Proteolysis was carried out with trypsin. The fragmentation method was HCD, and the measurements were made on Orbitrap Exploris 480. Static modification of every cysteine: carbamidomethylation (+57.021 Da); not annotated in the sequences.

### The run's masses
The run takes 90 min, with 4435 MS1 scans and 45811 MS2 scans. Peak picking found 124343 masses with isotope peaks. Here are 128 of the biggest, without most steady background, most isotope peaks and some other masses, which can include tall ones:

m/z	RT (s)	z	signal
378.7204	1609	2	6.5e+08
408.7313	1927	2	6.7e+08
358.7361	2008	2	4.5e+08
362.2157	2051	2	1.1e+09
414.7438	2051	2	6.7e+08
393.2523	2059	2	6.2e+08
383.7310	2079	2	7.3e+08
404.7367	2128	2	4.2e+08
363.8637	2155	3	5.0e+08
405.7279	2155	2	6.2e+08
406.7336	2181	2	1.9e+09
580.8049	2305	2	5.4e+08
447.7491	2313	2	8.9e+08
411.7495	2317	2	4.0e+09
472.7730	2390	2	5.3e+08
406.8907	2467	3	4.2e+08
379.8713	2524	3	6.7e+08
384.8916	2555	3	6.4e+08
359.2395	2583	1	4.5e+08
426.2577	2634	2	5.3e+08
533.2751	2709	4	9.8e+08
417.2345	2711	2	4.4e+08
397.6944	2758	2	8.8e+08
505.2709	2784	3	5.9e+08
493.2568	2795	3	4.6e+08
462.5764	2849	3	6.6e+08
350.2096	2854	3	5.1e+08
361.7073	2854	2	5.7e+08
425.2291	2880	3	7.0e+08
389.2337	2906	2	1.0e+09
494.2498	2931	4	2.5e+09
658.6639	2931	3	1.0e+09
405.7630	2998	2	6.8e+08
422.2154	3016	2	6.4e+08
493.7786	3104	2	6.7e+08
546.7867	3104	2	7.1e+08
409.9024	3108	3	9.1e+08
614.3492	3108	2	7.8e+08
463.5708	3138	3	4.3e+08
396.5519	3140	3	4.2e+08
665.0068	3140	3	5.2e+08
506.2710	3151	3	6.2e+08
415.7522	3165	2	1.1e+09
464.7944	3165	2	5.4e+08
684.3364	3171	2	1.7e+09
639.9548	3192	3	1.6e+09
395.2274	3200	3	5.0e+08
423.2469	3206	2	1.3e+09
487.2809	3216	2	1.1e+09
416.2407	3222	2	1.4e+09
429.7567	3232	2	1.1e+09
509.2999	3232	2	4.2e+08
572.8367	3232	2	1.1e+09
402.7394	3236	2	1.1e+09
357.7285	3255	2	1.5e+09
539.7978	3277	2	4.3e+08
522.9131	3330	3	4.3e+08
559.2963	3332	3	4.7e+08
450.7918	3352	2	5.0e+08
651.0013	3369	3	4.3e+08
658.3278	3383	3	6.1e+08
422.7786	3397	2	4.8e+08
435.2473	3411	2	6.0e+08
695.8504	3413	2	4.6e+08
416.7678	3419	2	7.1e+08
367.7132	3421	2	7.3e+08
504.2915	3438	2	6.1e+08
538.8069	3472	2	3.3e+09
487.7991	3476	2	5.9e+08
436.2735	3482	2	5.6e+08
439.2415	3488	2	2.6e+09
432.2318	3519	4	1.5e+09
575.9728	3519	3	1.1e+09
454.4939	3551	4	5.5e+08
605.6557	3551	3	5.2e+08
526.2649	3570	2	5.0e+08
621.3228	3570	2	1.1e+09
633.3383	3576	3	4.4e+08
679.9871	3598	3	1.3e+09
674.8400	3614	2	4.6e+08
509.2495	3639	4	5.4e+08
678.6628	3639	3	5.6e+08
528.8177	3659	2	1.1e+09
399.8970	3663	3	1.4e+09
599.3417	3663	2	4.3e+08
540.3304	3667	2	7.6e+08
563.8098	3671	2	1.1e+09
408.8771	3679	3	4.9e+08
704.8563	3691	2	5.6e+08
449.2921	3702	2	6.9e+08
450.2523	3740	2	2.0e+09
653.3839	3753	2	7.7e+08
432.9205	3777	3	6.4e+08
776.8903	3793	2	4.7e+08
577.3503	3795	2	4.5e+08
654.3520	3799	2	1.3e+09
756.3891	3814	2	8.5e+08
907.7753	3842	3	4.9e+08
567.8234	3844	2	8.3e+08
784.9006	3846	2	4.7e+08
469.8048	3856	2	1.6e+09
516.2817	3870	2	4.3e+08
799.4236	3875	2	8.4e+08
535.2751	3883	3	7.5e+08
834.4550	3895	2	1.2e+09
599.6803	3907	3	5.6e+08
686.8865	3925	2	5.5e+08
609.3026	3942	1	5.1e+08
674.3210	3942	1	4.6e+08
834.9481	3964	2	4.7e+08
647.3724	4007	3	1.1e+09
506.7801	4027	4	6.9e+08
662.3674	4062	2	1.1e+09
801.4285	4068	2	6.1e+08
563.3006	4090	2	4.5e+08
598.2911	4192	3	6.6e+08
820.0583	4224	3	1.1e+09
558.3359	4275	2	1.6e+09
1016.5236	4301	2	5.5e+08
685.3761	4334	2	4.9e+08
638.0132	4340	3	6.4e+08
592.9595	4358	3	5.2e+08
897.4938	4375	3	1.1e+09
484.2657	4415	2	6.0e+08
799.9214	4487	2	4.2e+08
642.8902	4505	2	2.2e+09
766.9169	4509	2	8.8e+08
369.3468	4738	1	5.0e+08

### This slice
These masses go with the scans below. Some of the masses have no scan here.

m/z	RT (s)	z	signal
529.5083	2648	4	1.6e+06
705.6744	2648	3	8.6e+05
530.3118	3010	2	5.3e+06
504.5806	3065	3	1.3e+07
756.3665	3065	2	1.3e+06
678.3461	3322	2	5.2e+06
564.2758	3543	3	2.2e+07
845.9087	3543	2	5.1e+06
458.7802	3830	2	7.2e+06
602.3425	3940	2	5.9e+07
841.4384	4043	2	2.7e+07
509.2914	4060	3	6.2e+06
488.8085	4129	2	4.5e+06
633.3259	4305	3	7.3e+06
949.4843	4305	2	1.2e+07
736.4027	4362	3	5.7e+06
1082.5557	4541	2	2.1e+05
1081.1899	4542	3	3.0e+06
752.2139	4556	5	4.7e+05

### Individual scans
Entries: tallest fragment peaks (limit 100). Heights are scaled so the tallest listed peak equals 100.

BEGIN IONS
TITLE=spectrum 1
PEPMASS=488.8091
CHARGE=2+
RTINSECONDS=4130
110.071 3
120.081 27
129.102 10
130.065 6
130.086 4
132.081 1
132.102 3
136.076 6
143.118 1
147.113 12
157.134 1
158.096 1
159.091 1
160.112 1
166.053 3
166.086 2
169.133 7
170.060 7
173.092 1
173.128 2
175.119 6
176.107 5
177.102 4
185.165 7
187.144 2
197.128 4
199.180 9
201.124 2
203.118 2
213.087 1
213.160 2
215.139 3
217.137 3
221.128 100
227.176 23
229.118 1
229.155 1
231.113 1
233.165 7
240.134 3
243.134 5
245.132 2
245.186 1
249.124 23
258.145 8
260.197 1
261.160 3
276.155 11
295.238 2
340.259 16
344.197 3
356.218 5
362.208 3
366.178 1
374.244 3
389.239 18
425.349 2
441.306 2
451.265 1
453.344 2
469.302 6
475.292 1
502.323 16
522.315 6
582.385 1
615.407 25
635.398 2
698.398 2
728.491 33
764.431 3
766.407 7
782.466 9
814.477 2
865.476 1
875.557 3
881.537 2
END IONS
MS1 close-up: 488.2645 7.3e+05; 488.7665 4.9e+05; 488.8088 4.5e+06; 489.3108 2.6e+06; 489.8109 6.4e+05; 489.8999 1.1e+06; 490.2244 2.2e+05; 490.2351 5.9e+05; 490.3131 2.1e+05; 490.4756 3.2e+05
Proposed peptide: TFILLLEK, probability 0.99
Ion assignments: 147.113: y1, 276.155: y2, 389.239: y3, 502.323: y4, 615.407: y5, 728.491: y6, 875.557: y7, 249.124: b2, 362.208: b3, 475.292: b4, 129.102: y1-H2O, 130.086: y1-NH3, 258.145: y2-H2O, 231.113: b2-H2O, 344.197: b3-H2O, 221.128: a2, 199.180: internal IL-CO, 215.139: internal LE-CO, 227.176: internal IL, 233.165: internal FI-CO, 243.134: internal LE, 261.160: internal FI, 340.259: internal ILL, 356.218: internal LLE, 374.244: internal FIL, 453.344: internal ILLL, 469.302: internal LLLE, 120.081: F immonium

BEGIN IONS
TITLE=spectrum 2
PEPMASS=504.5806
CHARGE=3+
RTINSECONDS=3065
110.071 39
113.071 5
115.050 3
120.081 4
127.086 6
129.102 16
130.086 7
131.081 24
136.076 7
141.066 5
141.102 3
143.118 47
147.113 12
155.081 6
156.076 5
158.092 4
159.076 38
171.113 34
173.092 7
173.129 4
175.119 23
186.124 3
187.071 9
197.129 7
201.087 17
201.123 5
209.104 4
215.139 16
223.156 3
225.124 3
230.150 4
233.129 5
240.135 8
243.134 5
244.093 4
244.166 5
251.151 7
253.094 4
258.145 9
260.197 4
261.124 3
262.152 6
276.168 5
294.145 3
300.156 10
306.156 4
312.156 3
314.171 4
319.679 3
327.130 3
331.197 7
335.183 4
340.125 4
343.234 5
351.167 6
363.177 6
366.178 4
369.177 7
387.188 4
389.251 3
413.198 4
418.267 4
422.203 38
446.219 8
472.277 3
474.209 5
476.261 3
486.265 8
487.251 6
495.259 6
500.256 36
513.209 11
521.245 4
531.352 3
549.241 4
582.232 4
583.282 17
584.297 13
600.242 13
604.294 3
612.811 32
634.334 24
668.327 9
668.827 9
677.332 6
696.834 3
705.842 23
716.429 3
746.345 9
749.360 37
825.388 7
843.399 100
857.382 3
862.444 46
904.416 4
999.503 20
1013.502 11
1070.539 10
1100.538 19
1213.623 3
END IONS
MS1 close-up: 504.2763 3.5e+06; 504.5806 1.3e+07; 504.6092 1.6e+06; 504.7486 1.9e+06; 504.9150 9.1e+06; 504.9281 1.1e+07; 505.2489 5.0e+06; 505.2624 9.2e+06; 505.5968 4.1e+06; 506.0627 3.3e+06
Proposed peptide: TGEGPAHLDMNITR, probability 0.99
Ion assignments: 175.119: y1, 276.168: y2, 389.251: y3, 634.334: y5, 749.360: y6, 862.444: y7, 999.503: y8, 500.256: y8++, 1070.539: y9, 584.297: y10++, 612.811: y11++, 677.332: y12++, 705.842: y13++, 159.076: b2, 158.092: y1-NH3, 186.124: y3-H2O++, 486.265: y4-NH3, 366.178: y6-H2O++, 604.294: y11-NH3++, 668.327: y12-H2O++, 696.834: y13-H2O++, 141.066: b2-H2O, 327.130: b4-H2O, 131.081: a2, 244.093: internal GEG, 306.156: internal PAH, 363.177: internal GPAH, 110.071: H immonium, 668.827: y12-H2O++ isotope

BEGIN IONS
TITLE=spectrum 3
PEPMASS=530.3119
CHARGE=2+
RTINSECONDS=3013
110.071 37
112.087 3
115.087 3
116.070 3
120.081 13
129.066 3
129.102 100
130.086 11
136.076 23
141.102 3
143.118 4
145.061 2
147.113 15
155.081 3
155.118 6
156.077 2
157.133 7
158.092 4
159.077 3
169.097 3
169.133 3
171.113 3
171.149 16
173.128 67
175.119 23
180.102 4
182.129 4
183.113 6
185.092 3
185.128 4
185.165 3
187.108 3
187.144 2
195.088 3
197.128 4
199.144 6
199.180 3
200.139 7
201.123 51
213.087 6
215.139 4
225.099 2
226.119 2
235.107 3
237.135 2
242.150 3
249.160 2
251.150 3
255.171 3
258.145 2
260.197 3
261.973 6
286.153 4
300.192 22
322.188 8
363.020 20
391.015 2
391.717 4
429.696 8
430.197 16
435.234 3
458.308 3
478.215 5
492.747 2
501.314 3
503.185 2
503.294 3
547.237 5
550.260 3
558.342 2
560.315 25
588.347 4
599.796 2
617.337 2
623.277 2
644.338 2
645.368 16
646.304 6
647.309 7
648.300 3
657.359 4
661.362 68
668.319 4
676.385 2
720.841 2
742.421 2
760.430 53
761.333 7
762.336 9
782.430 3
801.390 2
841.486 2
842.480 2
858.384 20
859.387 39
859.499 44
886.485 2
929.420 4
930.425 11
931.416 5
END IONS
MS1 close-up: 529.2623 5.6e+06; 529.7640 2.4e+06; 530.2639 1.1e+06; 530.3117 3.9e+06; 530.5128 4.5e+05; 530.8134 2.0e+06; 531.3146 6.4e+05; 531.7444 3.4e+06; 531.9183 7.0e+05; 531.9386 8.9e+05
Proposed peptide: SIVVTGSLQR, probability 0.99
Ion assignments: 175.119: y1, 503.294: y4, 560.315: y5, 661.362: y6, 760.430: y7, 859.499: y8, 201.123: b2, 300.192: b3, 158.092: y1-NH3, 286.153: y2-NH3, 644.338: y6-NH3, 742.421: y7-H2O, 841.486: y8-H2O, 842.480: y8-NH3, 183.113: b2-H2O, 173.128: a2, 258.145: internal VTG, 112.087: R-NH3 immonium

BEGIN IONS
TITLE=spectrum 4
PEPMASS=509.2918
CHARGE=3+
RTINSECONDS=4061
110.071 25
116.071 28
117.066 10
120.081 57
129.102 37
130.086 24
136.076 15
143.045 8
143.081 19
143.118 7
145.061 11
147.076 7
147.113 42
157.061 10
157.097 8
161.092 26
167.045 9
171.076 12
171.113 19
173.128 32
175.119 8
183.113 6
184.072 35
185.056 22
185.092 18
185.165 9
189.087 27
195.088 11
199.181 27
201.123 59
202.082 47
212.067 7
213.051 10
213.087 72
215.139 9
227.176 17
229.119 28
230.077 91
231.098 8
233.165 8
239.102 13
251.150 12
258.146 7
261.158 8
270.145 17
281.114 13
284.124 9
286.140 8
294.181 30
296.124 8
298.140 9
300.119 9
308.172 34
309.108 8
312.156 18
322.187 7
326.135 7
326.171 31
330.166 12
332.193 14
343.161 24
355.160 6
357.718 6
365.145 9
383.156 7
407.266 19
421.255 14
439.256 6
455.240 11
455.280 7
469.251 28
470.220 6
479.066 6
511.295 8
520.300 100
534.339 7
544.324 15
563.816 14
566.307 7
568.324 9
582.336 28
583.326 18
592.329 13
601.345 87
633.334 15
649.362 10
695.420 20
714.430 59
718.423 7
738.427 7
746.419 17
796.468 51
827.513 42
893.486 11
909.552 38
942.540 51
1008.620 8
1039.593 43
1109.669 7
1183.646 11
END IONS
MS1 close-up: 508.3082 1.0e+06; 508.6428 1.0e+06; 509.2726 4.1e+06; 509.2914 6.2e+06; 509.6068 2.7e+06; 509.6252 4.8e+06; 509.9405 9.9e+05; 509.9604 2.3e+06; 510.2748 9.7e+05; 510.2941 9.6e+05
Proposed peptide: STVETVLTILHAGGK, probability 0.99
Ion assignments: 147.113: y1, 261.158: y3, 332.193: y4, 469.251: y5, 582.336: y6, 695.420: y7, 796.468: y8, 909.552: y9, 455.280: y9++, 1008.620: y10, 1109.669: y11, 189.087: b2, 129.102: y1-H2O, 130.086: y1-NH3, 171.076: b2-H2O, 270.145: b3-H2O, 161.092: a2, 312.156: internal TVE-H2O, 322.187: internal LHA, 330.166: internal TVE, 110.071: H immonium

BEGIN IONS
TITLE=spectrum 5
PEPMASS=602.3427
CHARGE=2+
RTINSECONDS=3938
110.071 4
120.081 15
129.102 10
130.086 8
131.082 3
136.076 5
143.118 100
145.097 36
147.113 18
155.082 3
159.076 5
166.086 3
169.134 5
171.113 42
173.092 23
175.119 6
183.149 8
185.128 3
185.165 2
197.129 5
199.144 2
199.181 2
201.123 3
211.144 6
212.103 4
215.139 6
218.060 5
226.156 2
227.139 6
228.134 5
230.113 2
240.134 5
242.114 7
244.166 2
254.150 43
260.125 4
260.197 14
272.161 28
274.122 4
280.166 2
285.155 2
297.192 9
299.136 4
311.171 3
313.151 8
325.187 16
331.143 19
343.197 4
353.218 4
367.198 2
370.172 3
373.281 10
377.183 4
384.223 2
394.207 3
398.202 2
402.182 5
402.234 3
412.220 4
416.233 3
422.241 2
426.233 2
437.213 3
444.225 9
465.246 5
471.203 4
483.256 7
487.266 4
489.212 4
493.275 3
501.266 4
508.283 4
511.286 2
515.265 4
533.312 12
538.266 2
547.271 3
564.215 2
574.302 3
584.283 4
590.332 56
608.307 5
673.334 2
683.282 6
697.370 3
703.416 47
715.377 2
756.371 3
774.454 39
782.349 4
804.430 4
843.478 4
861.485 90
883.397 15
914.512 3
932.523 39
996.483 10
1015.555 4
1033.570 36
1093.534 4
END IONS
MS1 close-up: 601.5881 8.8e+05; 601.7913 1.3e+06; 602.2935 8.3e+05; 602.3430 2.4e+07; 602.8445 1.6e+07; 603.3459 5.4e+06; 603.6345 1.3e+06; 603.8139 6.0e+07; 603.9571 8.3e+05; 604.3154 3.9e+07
Proposed peptide: GITASALGCLLK, probability 0.99
Ion assignments: 147.113: y1, 260.197: y2, 373.281: y3, 533.312: y4, 590.332: y5, 703.416: y6, 774.454: y7, 861.485: y8, 932.523: y9, 1033.570: y10, 171.113: b2, 272.161: b3, 343.197: b4, 501.266: b6, 129.102: y1-H2O, 130.086: y1-NH3, 843.478: y8-H2O, 422.241: y8-H2O++, 914.512: y9-H2O, 1015.555: y10-H2O, 508.283: y10-H2O++, 254.150: b3-H2O, 325.187: b4-H2O, 412.220: b5-H2O, 483.256: b6-H2O, 143.118: a2, 244.166: a3, 131.082: internal AS-CO, 145.097: internal TA-CO, 155.082: internal TA-H2O, 159.076: internal AS, 173.092: internal TA, 185.128: internal AL, 197.129: internal IT-H2O, 212.103: internal ASA-H2O, 215.139: internal IT, 218.060: internal GC, 230.113: internal ASA, 242.114: internal TAS-H2O, 260.125: internal TAS, 274.122: internal CL, 331.143: internal LGC, 402.182: internal ALGC, 444.225: internal LGCL

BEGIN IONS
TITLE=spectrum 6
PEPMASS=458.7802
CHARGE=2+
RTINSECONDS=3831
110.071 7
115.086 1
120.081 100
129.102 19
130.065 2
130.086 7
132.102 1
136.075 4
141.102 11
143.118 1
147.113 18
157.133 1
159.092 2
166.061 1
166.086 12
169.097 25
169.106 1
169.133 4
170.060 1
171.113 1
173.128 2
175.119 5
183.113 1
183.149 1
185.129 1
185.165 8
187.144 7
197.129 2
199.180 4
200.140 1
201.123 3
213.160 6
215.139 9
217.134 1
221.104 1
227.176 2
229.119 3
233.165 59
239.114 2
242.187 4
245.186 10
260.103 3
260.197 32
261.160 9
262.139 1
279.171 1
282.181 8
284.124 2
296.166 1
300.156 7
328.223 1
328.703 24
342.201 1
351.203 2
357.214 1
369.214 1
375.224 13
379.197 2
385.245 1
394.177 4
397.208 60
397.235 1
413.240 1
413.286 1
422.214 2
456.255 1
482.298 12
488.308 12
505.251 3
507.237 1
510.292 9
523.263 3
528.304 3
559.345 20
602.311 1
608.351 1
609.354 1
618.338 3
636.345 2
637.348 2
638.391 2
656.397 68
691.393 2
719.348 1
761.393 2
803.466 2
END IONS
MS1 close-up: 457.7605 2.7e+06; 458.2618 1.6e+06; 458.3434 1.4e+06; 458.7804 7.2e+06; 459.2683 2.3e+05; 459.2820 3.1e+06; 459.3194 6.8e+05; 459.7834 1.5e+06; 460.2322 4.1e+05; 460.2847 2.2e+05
Proposed peptide: LFPAIDLK, probability 0.98
Ion assignments: 147.113: y1, 260.197: y2, 375.224: y3, 488.308: y4, 559.345: y5, 656.397: y6, 328.703: y6++, 803.466: y7, 261.160: b2, 129.102: y1-H2O, 130.086: y1-NH3, 242.187: y2-H2O, 357.214: y3-H2O, 638.391: y6-H2O, 233.165: a2, 141.102: internal PA-CO, 157.133: internal AI-CO, 169.097: internal PA, 185.129: internal AI, 201.123: internal ID-CO, 229.119: internal ID, 282.181: internal PAI, 300.156: internal AID, 342.201: internal IDL, 397.208: internal PAID, 413.240: internal AIDL, 510.292: internal PAIDL, 120.081: F immonium

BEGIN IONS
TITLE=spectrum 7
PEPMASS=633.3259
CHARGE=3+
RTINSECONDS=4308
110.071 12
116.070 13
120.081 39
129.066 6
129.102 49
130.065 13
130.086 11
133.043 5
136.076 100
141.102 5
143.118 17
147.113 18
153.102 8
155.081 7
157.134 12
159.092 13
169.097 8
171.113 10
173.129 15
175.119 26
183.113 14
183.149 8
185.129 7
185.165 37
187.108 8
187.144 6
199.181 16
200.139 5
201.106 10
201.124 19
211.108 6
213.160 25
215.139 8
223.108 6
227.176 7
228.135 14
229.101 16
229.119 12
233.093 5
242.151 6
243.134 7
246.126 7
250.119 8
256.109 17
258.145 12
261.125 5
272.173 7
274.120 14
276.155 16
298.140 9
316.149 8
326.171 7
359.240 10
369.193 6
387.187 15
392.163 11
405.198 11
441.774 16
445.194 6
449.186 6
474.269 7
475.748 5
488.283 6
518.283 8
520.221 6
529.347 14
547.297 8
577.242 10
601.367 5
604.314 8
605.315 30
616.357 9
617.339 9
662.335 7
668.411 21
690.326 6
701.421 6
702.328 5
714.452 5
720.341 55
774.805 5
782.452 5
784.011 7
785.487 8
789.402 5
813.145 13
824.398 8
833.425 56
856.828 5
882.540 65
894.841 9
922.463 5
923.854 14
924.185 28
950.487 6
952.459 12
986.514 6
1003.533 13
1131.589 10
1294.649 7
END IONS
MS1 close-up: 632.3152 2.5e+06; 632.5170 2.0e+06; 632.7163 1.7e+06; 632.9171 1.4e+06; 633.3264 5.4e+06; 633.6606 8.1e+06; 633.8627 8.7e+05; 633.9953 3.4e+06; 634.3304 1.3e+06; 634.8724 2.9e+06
Proposed peptide: VLYPMYGAGIIDSIEEK, probability 0.99
Ion assignments: 147.113: y1, 276.155: y2, 405.198: y3, 518.283: y4, 605.315: y5, 720.341: y6, 833.425: y7, 1003.533: y9, 1131.589: y11, 1294.649: y12, 213.160: b2, 604.314: b5, 824.398: b7, 952.459: b9, 129.102: y1-H2O, 130.086: y1-NH3, 258.145: y2-H2O, 387.187: y3-H2O, 702.328: y6-H2O, 185.165: a2, 242.151: internal AGI, 298.140: internal IDS-H2O, 316.149: internal IDS, 392.163: internal YPM, 445.194: internal DSIE, 449.186: internal PMYG, 520.221: internal PMYGA, 577.242: internal PMYGAG, 136.076: Y immonium

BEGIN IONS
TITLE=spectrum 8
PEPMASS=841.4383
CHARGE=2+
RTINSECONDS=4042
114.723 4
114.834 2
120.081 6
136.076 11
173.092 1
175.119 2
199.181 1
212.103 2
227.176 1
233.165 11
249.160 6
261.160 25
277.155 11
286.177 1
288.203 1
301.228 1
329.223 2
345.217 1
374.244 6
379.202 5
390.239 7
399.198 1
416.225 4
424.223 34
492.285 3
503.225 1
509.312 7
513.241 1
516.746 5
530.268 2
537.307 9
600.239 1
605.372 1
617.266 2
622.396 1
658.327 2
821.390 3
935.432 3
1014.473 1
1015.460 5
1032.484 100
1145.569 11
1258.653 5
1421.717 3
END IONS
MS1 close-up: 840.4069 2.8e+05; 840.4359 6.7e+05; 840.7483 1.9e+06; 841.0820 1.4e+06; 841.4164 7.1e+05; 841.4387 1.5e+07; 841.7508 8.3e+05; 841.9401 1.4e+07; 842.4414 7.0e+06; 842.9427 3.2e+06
Proposed peptide: FLYLIPNYQNPSGR, probability 0.99
Ion assignments: 175.119: y1, 416.225: y4, 530.268: y5, 658.327: y6, 821.390: y7, 935.432: y8, 1032.484: y9, 516.746: y9++, 1145.569: y10, 1258.653: y11, 1421.717: y12, 261.160: b2, 424.223: b3, 537.307: b4, 399.198: y4-NH3, 513.241: y5-NH3, 1014.473: y9-H2O, 1015.460: y9-NH3, 233.165: a2, 509.312: a4, 199.181: internal LI-CO, 212.103: internal PN, 227.176: internal LI, 249.160: internal LY-CO, 277.155: internal LY, 390.239: internal LYL, 503.225: internal PNYQ, 617.266: internal PNYQN, 120.081: F immonium, 136.076: Y immonium

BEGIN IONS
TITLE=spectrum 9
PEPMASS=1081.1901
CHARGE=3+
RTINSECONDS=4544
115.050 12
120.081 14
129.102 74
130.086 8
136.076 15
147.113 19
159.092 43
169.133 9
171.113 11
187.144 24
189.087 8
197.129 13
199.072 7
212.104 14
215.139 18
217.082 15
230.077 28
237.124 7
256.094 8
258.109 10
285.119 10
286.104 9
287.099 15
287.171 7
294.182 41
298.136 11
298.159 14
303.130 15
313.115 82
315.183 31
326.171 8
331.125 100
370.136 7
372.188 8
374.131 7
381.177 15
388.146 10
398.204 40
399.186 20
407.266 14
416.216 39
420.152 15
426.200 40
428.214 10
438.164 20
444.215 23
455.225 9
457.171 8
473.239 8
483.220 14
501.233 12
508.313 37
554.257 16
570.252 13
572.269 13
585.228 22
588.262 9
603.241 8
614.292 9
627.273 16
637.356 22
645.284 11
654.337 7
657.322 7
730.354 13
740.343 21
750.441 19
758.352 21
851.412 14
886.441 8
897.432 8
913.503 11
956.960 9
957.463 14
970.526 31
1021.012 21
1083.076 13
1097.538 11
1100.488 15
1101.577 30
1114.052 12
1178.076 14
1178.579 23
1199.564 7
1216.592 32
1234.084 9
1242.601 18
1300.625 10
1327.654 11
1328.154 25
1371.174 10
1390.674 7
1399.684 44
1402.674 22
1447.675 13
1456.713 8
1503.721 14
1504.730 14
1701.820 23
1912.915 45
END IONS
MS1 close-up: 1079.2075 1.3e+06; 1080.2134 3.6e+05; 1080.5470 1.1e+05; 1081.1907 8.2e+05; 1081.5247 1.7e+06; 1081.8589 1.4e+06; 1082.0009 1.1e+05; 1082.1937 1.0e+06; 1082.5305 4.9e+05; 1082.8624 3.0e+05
Proposed peptide: GGDTIGSGIEGAWKPNPTTWDMGYLETLFK, probability 0.99
Ion assignments: 147.113: y1, 294.182: y2, 407.266: y3, 508.313: y4, 637.356: y5, 750.441: y6, 913.503: y7, 970.526: y8, 1216.592: y10, 1402.674: y11, 1503.721: y12, 1701.820: y14, 851.412: y14++, 1912.915: y16, 956.960: y16++, 1021.012: y17++, 1114.052: y18++, 1178.076: y20++, 1242.601: y21++, 1327.654: y23++, 1371.174: y24++, 1399.684: y25++, 115.050: b2, 230.077: b3, 331.125: b4, 501.233: b6, 588.262: b7, 645.284: b8, 129.102: y1-H2O, 130.086: y1-NH3, 1199.564: y10-NH3, 1234.084: y21-NH3++, 1390.674: y25-H2O++, 313.115: b4-H2O, 426.200: b5-H2O, 483.220: b6-H2O, 570.252: b7-H2O, 627.273: b8-H2O, 303.130: a4, 473.239: a6, 171.113: internal IG, 187.144: internal TI-CO, 189.087: internal DT-CO, 197.129: internal TI-H2O, 199.072: internal DT-H2O, 212.104: internal PN, 215.139: internal TI, 217.082: internal DT, 258.109: internal EGA, 315.183: internal WK, 120.081: F immonium, 136.076: Y immonium, 159.092: W immonium, 957.463: y16++ isotope, 1178.579: y20++ isotope, 1328.154: y23++ isotope, 1504.730: y12 isotope

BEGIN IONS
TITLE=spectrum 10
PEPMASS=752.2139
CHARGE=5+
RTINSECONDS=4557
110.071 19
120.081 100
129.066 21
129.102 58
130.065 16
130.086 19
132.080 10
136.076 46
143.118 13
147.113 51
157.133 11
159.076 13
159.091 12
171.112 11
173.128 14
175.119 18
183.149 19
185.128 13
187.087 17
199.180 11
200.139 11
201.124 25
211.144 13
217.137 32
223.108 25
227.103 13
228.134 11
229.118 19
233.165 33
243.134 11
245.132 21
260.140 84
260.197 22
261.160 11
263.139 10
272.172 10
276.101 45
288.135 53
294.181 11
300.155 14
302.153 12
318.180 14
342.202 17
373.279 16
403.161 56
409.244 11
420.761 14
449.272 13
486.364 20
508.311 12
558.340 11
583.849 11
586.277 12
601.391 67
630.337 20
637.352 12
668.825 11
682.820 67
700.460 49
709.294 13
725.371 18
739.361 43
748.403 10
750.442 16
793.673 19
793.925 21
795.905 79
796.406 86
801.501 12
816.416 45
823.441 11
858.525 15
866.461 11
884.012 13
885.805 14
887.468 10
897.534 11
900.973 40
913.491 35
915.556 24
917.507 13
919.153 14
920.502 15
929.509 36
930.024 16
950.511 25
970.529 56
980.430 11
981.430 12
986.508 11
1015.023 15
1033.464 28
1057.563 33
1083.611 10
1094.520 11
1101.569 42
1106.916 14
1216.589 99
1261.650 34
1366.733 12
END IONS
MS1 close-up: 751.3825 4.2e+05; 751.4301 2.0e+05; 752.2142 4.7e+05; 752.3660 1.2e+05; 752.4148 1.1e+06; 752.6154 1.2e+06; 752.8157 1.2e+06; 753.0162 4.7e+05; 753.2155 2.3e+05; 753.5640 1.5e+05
Proposed peptide: FIGMHFWNPPHIIPLVELIRGEGTSGGTVDILLK, probability 0.99
Ion assignments: 147.113: y1, 260.197: y2, 373.279: y3, 486.364: y4, 601.391: y5, 700.460: y6, 801.501: y7, 858.525: y8, 915.556: y9, 929.509: y18++, 261.160: b2, 318.180: b3, 586.277: b5, 1033.464: b8, 682.820: b11++, 739.361: b12++, 795.905: b13++, 900.973: b15++, 950.511: b16++, 1015.023: b17++, 823.441: b21+++, 866.461: b22+++, 919.153: b24+++, 129.102: y1-H2O, 130.086: y1-NH3, 420.761: y8-H2O++, 897.534: y9-H2O, 449.272: y9-H2O++, 920.502: y18-H2O++, 970.529: y19-NH3++, 233.165: a2, 302.153: internal IGM, 342.202: internal LVE, 558.340: internal PPHII, 110.071: H immonium, 120.081: F immonium, 159.091: W immonium, 796.406: b13++ isotope

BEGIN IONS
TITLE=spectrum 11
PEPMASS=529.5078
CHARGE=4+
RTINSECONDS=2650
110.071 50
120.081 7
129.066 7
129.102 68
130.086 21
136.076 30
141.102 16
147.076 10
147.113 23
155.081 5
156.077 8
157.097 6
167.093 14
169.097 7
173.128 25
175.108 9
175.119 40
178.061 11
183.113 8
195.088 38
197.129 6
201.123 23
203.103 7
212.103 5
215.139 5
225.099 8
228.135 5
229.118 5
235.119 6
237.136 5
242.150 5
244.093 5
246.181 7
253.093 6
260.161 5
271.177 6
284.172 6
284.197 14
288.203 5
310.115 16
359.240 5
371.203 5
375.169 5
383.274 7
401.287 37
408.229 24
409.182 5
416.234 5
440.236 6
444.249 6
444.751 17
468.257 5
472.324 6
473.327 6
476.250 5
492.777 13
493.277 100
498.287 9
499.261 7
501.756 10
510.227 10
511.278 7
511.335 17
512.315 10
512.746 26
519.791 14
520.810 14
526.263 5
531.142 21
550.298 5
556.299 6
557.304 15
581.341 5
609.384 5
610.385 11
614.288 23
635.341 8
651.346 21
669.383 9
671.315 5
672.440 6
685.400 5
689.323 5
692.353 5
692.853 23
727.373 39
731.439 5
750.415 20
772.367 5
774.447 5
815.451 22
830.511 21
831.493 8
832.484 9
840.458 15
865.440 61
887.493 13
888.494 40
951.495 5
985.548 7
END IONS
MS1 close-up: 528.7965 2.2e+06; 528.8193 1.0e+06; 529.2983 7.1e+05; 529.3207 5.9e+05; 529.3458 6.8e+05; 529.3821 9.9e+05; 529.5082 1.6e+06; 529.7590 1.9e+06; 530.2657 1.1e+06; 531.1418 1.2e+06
Proposed peptide: TTVHSYTNDQQILDQSHK, probability 0.99
Ion assignments: 147.113: y1, 284.172: y2, 371.203: y3, 499.261: y4, 167.093: y4+++, 614.288: y5, 727.373: y6, 840.458: y7, 203.103: b2, 526.263: b5, 689.323: b6, 510.227: b9++, 129.102: y1-H2O, 130.086: y1-NH3, 951.495: y8-NH3, 476.250: y8-NH3++, 671.315: b6-H2O, 772.367: b7-H2O, 175.108: a2, 110.071: H immonium, 136.076: Y immonium

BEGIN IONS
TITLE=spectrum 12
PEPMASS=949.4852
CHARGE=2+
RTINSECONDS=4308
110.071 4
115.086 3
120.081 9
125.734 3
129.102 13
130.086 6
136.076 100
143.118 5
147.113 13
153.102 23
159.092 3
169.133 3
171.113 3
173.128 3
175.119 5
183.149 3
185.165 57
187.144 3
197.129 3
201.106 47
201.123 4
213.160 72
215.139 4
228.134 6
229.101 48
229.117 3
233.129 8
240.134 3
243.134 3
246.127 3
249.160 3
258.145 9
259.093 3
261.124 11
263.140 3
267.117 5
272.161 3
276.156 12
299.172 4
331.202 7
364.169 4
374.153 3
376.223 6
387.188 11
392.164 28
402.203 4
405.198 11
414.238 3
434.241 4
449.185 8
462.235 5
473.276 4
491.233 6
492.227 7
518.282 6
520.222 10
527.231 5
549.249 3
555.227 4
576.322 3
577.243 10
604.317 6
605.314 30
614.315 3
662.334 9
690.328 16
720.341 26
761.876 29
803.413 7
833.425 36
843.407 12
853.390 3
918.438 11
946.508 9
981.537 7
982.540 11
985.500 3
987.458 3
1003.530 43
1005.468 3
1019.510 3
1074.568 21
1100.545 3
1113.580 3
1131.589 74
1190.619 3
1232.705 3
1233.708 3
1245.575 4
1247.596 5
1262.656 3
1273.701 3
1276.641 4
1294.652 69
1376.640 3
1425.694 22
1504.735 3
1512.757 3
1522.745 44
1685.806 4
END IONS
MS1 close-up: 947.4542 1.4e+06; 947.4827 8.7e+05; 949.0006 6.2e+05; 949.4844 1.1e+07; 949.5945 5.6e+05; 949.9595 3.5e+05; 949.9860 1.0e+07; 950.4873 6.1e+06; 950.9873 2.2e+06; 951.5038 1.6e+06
The same neutral mass as scan 7, in a different charge state and at about the same time. The peaks in common include scan 7's y3, y4, y5, y6, y7, y9, y11 and y12.
Proposed peptide: VLYPMYGAGIIDSIEEK, probability 0.99
Ion assignments: 147.113: y1, 276.156: y2, 405.198: y3, 518.282: y4, 605.314: y5, 720.341: y6, 833.425: y7, 946.508: y8, 1003.530: y9, 1074.568: y10, 1131.589: y11, 1294.652: y12, 1425.694: y13, 1522.745: y14, 761.876: y14++, 1685.806: y15, 843.407: y15++, 213.160: b2, 376.223: b3, 473.276: b4, 604.317: b5, 129.102: y1-H2O, 130.086: y1-NH3, 258.145: y2-H2O, 387.188: y3-H2O, 1113.580: y11-H2O, 1276.641: y12-H2O, 1504.735: y14-H2O, 185.165: a2, 576.322: a5, 143.118: internal GI-CO, 171.113: internal GI, 173.128: internal SI-CO, 201.106: internal PM-CO, 201.123: internal SI, 215.139: internal IE-CO, 229.101: internal PM, 229.117: internal ID, 233.129: internal YP-CO, 243.134: internal IE, 259.093: internal EE, 261.124: internal YP, 299.172: internal GAGI, 392.164: internal YPM, 449.185: internal PMYG, 520.222: internal PMYGA, 555.227: internal YPMY, 577.243: internal PMYGAG, 136.076: Y immonium

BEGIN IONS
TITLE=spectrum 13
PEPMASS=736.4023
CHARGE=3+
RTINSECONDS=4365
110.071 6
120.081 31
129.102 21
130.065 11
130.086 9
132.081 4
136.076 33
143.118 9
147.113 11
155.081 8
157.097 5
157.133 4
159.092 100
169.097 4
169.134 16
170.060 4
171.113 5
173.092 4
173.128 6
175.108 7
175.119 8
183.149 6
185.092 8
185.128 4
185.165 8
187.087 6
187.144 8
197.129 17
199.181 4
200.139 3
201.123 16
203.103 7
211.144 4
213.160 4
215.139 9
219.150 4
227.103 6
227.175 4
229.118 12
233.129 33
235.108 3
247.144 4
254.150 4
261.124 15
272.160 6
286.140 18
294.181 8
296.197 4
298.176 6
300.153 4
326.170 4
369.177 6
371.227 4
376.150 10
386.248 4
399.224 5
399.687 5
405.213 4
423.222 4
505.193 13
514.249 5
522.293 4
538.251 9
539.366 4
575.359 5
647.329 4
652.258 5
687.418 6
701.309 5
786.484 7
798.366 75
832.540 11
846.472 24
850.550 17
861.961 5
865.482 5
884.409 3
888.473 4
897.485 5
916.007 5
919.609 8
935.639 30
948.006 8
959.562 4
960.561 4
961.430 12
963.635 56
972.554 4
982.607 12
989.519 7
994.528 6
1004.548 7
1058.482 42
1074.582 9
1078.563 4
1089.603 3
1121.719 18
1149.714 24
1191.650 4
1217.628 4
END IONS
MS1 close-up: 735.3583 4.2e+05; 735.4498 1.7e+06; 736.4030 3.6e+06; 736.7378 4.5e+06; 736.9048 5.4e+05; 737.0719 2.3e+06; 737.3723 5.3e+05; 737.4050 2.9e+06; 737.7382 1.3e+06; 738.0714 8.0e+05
Proposed peptide: VGLIRPITLWPYPYDEFK, probability 0.99
Ion assignments: 147.113: y1, 294.181: y2, 423.222: y3, 538.251: y4, 701.309: y5, 798.366: y6, 399.687: y6++, 961.430: y7, 1058.482: y8, 157.097: b2, 539.366: b5, 850.550: b8, 963.635: b9, 1149.714: b10, 575.359: b10++, 130.086: y1-NH3, 405.213: y3-H2O, 832.540: b8-H2O, 129.102: a2, 935.639: a9, 1121.719: a10, 143.118: internal GL-CO, 171.113: internal GL, 183.149: internal PI-CO, 187.144: internal IT-CO, 197.129: internal IT-H2O, 199.181: internal LI-CO, 211.144: internal PI, 215.139: internal IT, 227.175: internal LI, 233.129: internal PY-CO, 261.124: internal PY, 376.150: internal PYD, 505.193: internal PYDE, 652.258: internal PYDEF, 120.081: F immonium, 136.076: Y immonium, 159.092: W immonium

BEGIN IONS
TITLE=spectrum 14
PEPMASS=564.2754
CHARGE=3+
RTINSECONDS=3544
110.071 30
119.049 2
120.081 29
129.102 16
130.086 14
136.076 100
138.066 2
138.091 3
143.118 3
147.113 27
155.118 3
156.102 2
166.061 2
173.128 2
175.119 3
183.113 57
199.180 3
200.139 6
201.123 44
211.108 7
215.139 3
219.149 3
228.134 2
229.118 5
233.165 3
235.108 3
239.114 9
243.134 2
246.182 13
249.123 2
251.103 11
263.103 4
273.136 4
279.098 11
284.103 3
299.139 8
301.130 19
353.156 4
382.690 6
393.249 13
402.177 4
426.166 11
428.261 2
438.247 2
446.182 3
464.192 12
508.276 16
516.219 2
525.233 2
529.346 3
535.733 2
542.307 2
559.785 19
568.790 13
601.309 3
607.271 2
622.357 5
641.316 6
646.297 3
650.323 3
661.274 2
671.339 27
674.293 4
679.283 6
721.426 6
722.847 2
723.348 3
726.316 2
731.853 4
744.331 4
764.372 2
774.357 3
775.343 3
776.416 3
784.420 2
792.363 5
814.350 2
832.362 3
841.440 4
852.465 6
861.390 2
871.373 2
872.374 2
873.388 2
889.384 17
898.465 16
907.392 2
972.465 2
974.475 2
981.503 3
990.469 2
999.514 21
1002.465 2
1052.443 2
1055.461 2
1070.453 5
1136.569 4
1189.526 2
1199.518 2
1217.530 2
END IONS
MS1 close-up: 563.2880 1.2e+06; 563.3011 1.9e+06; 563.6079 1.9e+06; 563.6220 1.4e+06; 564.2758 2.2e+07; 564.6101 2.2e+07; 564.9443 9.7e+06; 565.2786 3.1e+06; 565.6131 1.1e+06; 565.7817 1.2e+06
Proposed peptide: EVYYHTGGIYDFVK, probability 0.99
Ion assignments: 147.113: y1, 246.182: y2, 393.249: y3, 508.276: y4, 671.339: y5, 784.420: y6, 841.440: y7, 898.465: y8, 999.514: y9, 1136.569: y10, 568.790: y10++, 650.323: y11++, 731.853: y12++, 229.118: b2, 907.392: b8, 129.102: y1-H2O, 130.086: y1-NH3, 981.503: y9-H2O, 559.785: y10-H2O++, 641.316: y11-H2O++, 722.847: y12-H2O++, 211.108: b2-H2O, 674.293: b5-H2O, 775.343: b6-H2O, 832.362: b7-H2O, 889.384: b8-H2O, 1002.465: b9-H2O, 201.123: a2, 228.134: internal GGI, 235.108: internal DF-CO, 239.114: internal HT, 251.103: internal YD-CO, 263.103: internal DF, 273.136: internal YH-CO, 279.098: internal YD, 301.130: internal YH, 353.156: internal HTGG, 402.177: internal YHT, 426.166: internal YDF, 464.192: internal YYH, 525.233: internal YDFV, 110.071: H immonium, 120.081: F immonium, 136.076: Y immonium, 723.348: y12-H2O++ isotope

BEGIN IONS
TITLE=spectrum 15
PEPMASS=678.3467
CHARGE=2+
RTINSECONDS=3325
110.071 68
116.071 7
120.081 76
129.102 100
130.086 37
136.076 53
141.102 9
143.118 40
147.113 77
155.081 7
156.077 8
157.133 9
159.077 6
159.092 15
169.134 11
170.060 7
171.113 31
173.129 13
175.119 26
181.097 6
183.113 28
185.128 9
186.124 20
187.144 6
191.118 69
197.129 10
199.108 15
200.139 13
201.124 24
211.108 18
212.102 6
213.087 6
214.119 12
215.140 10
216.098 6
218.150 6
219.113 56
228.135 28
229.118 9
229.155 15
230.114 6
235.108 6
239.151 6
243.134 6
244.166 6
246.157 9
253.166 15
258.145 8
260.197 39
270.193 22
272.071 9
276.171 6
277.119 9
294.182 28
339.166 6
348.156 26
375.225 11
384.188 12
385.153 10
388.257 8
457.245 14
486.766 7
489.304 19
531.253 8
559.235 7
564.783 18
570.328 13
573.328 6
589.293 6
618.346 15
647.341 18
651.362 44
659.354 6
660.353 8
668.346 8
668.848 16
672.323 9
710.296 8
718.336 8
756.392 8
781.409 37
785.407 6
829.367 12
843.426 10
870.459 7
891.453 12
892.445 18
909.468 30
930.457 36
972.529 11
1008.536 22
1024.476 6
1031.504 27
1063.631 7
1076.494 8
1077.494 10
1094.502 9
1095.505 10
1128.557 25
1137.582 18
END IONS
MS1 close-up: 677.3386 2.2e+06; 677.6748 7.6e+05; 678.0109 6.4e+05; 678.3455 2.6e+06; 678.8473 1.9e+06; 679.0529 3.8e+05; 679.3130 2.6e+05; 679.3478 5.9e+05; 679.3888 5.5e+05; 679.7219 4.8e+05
Proposed peptide: LNPTSSGEIYFK, probability 0.99
Ion assignments: 147.113: y1, 294.182: y2, 457.245: y3, 570.328: y4, 756.392: y6, 843.426: y7, 930.457: y8, 1031.504: y9, 1128.557: y10, 564.783: y10++, 228.135: b2, 129.102: y1-H2O, 130.086: y1-NH3, 276.171: y2-H2O, 211.108: b2-NH3, 200.139: a2, 559.235: internal PTSSGE, 120.081: F immonium, 136.076: Y immonium
Likely also present: AFEVQYETGAIK/2 at m/z 678.35, with 219.113: b2, 260.197: y2, 348.156: b3, 388.257: y4, 489.304: y5, 618.346: y6, 781.409: y7, 909.468: y8, 1008.536: y9, 1137.582: y10

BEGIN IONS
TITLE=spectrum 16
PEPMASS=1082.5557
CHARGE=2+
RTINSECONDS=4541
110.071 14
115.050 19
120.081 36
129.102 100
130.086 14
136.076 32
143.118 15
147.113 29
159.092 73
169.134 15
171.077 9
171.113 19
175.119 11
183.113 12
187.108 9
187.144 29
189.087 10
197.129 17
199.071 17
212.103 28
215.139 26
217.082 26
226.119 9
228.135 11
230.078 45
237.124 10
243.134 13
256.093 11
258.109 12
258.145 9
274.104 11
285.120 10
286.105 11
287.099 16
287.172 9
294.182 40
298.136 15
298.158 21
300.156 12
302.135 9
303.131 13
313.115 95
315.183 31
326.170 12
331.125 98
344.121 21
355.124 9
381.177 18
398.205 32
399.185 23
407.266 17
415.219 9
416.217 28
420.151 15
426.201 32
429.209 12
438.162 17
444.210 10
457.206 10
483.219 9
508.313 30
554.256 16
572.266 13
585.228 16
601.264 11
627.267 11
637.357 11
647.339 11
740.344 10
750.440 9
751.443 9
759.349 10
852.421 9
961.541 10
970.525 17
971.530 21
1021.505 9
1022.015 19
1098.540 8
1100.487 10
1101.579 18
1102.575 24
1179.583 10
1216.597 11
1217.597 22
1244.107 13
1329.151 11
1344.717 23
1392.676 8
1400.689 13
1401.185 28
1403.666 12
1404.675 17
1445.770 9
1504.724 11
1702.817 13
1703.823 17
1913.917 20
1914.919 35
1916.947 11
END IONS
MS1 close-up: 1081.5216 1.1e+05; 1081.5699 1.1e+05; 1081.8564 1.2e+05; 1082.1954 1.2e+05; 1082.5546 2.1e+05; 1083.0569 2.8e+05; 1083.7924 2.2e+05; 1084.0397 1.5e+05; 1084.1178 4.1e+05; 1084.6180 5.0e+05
Proposed peptide: NDGGIVYTPYGGYVISLFTK, probability 0.75 / another sequence or form, probability 0.25
Ion assignments: 147.113: y1, 508.313: y4, 1344.717: y12, 1445.770: y13, 230.078: b2, 287.099: b3, 344.121: b4, 457.206: b5, 1916.947: b18, 129.102: y1-H2O, 130.086: y1-NH3, 429.209: a5, 120.081: F immonium, 136.076: Y immonium
Likely also present: GGDTIGSGIEGAWKPNPTTWDMGYLETLFK/3 at m/z 1081.19, with 115.050: b2, 294.182: y2, 331.125: b4, 407.266: y3, 444.210: b5, 637.357: y5, 750.440: y6, 970.525: y8, 1216.597: y10

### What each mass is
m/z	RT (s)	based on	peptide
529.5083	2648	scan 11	TTVHSYTNDQQILDQSHK
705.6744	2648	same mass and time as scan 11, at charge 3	TTVHSYTNDQQILDQSHK
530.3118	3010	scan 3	SIVVTGSLQR
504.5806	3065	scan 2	TGEGPAHLDMNITR
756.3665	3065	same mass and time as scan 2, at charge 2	TGEGPAHLDMNITR
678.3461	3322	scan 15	LNPTSSGEIYFK
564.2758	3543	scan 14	EVYYHTGGIYDFVK
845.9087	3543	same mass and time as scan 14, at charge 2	EVYYHTGGIYDFVK
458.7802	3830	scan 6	LFPAIDLK
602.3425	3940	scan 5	GITASALGCLLK
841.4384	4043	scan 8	FLYLIPNYQNPSGR
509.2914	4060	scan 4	STVETVLTILHAGGK
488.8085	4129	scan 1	TFILLLEK
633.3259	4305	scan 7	VLYPMYGAGIIDSIEEK
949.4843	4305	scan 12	VLYPMYGAGIIDSIEEK
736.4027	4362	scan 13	VGLIRPITLWPYPYDEFK
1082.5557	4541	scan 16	NDGGIVYTPYGGYVISLFTK (uncertain)
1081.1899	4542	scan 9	GGDTIGSGIEGAWKPNPTTWDMGYLETLFK
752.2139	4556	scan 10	FIGMHFWNPPHIIPLVELIRGEGTSGGTVDILLK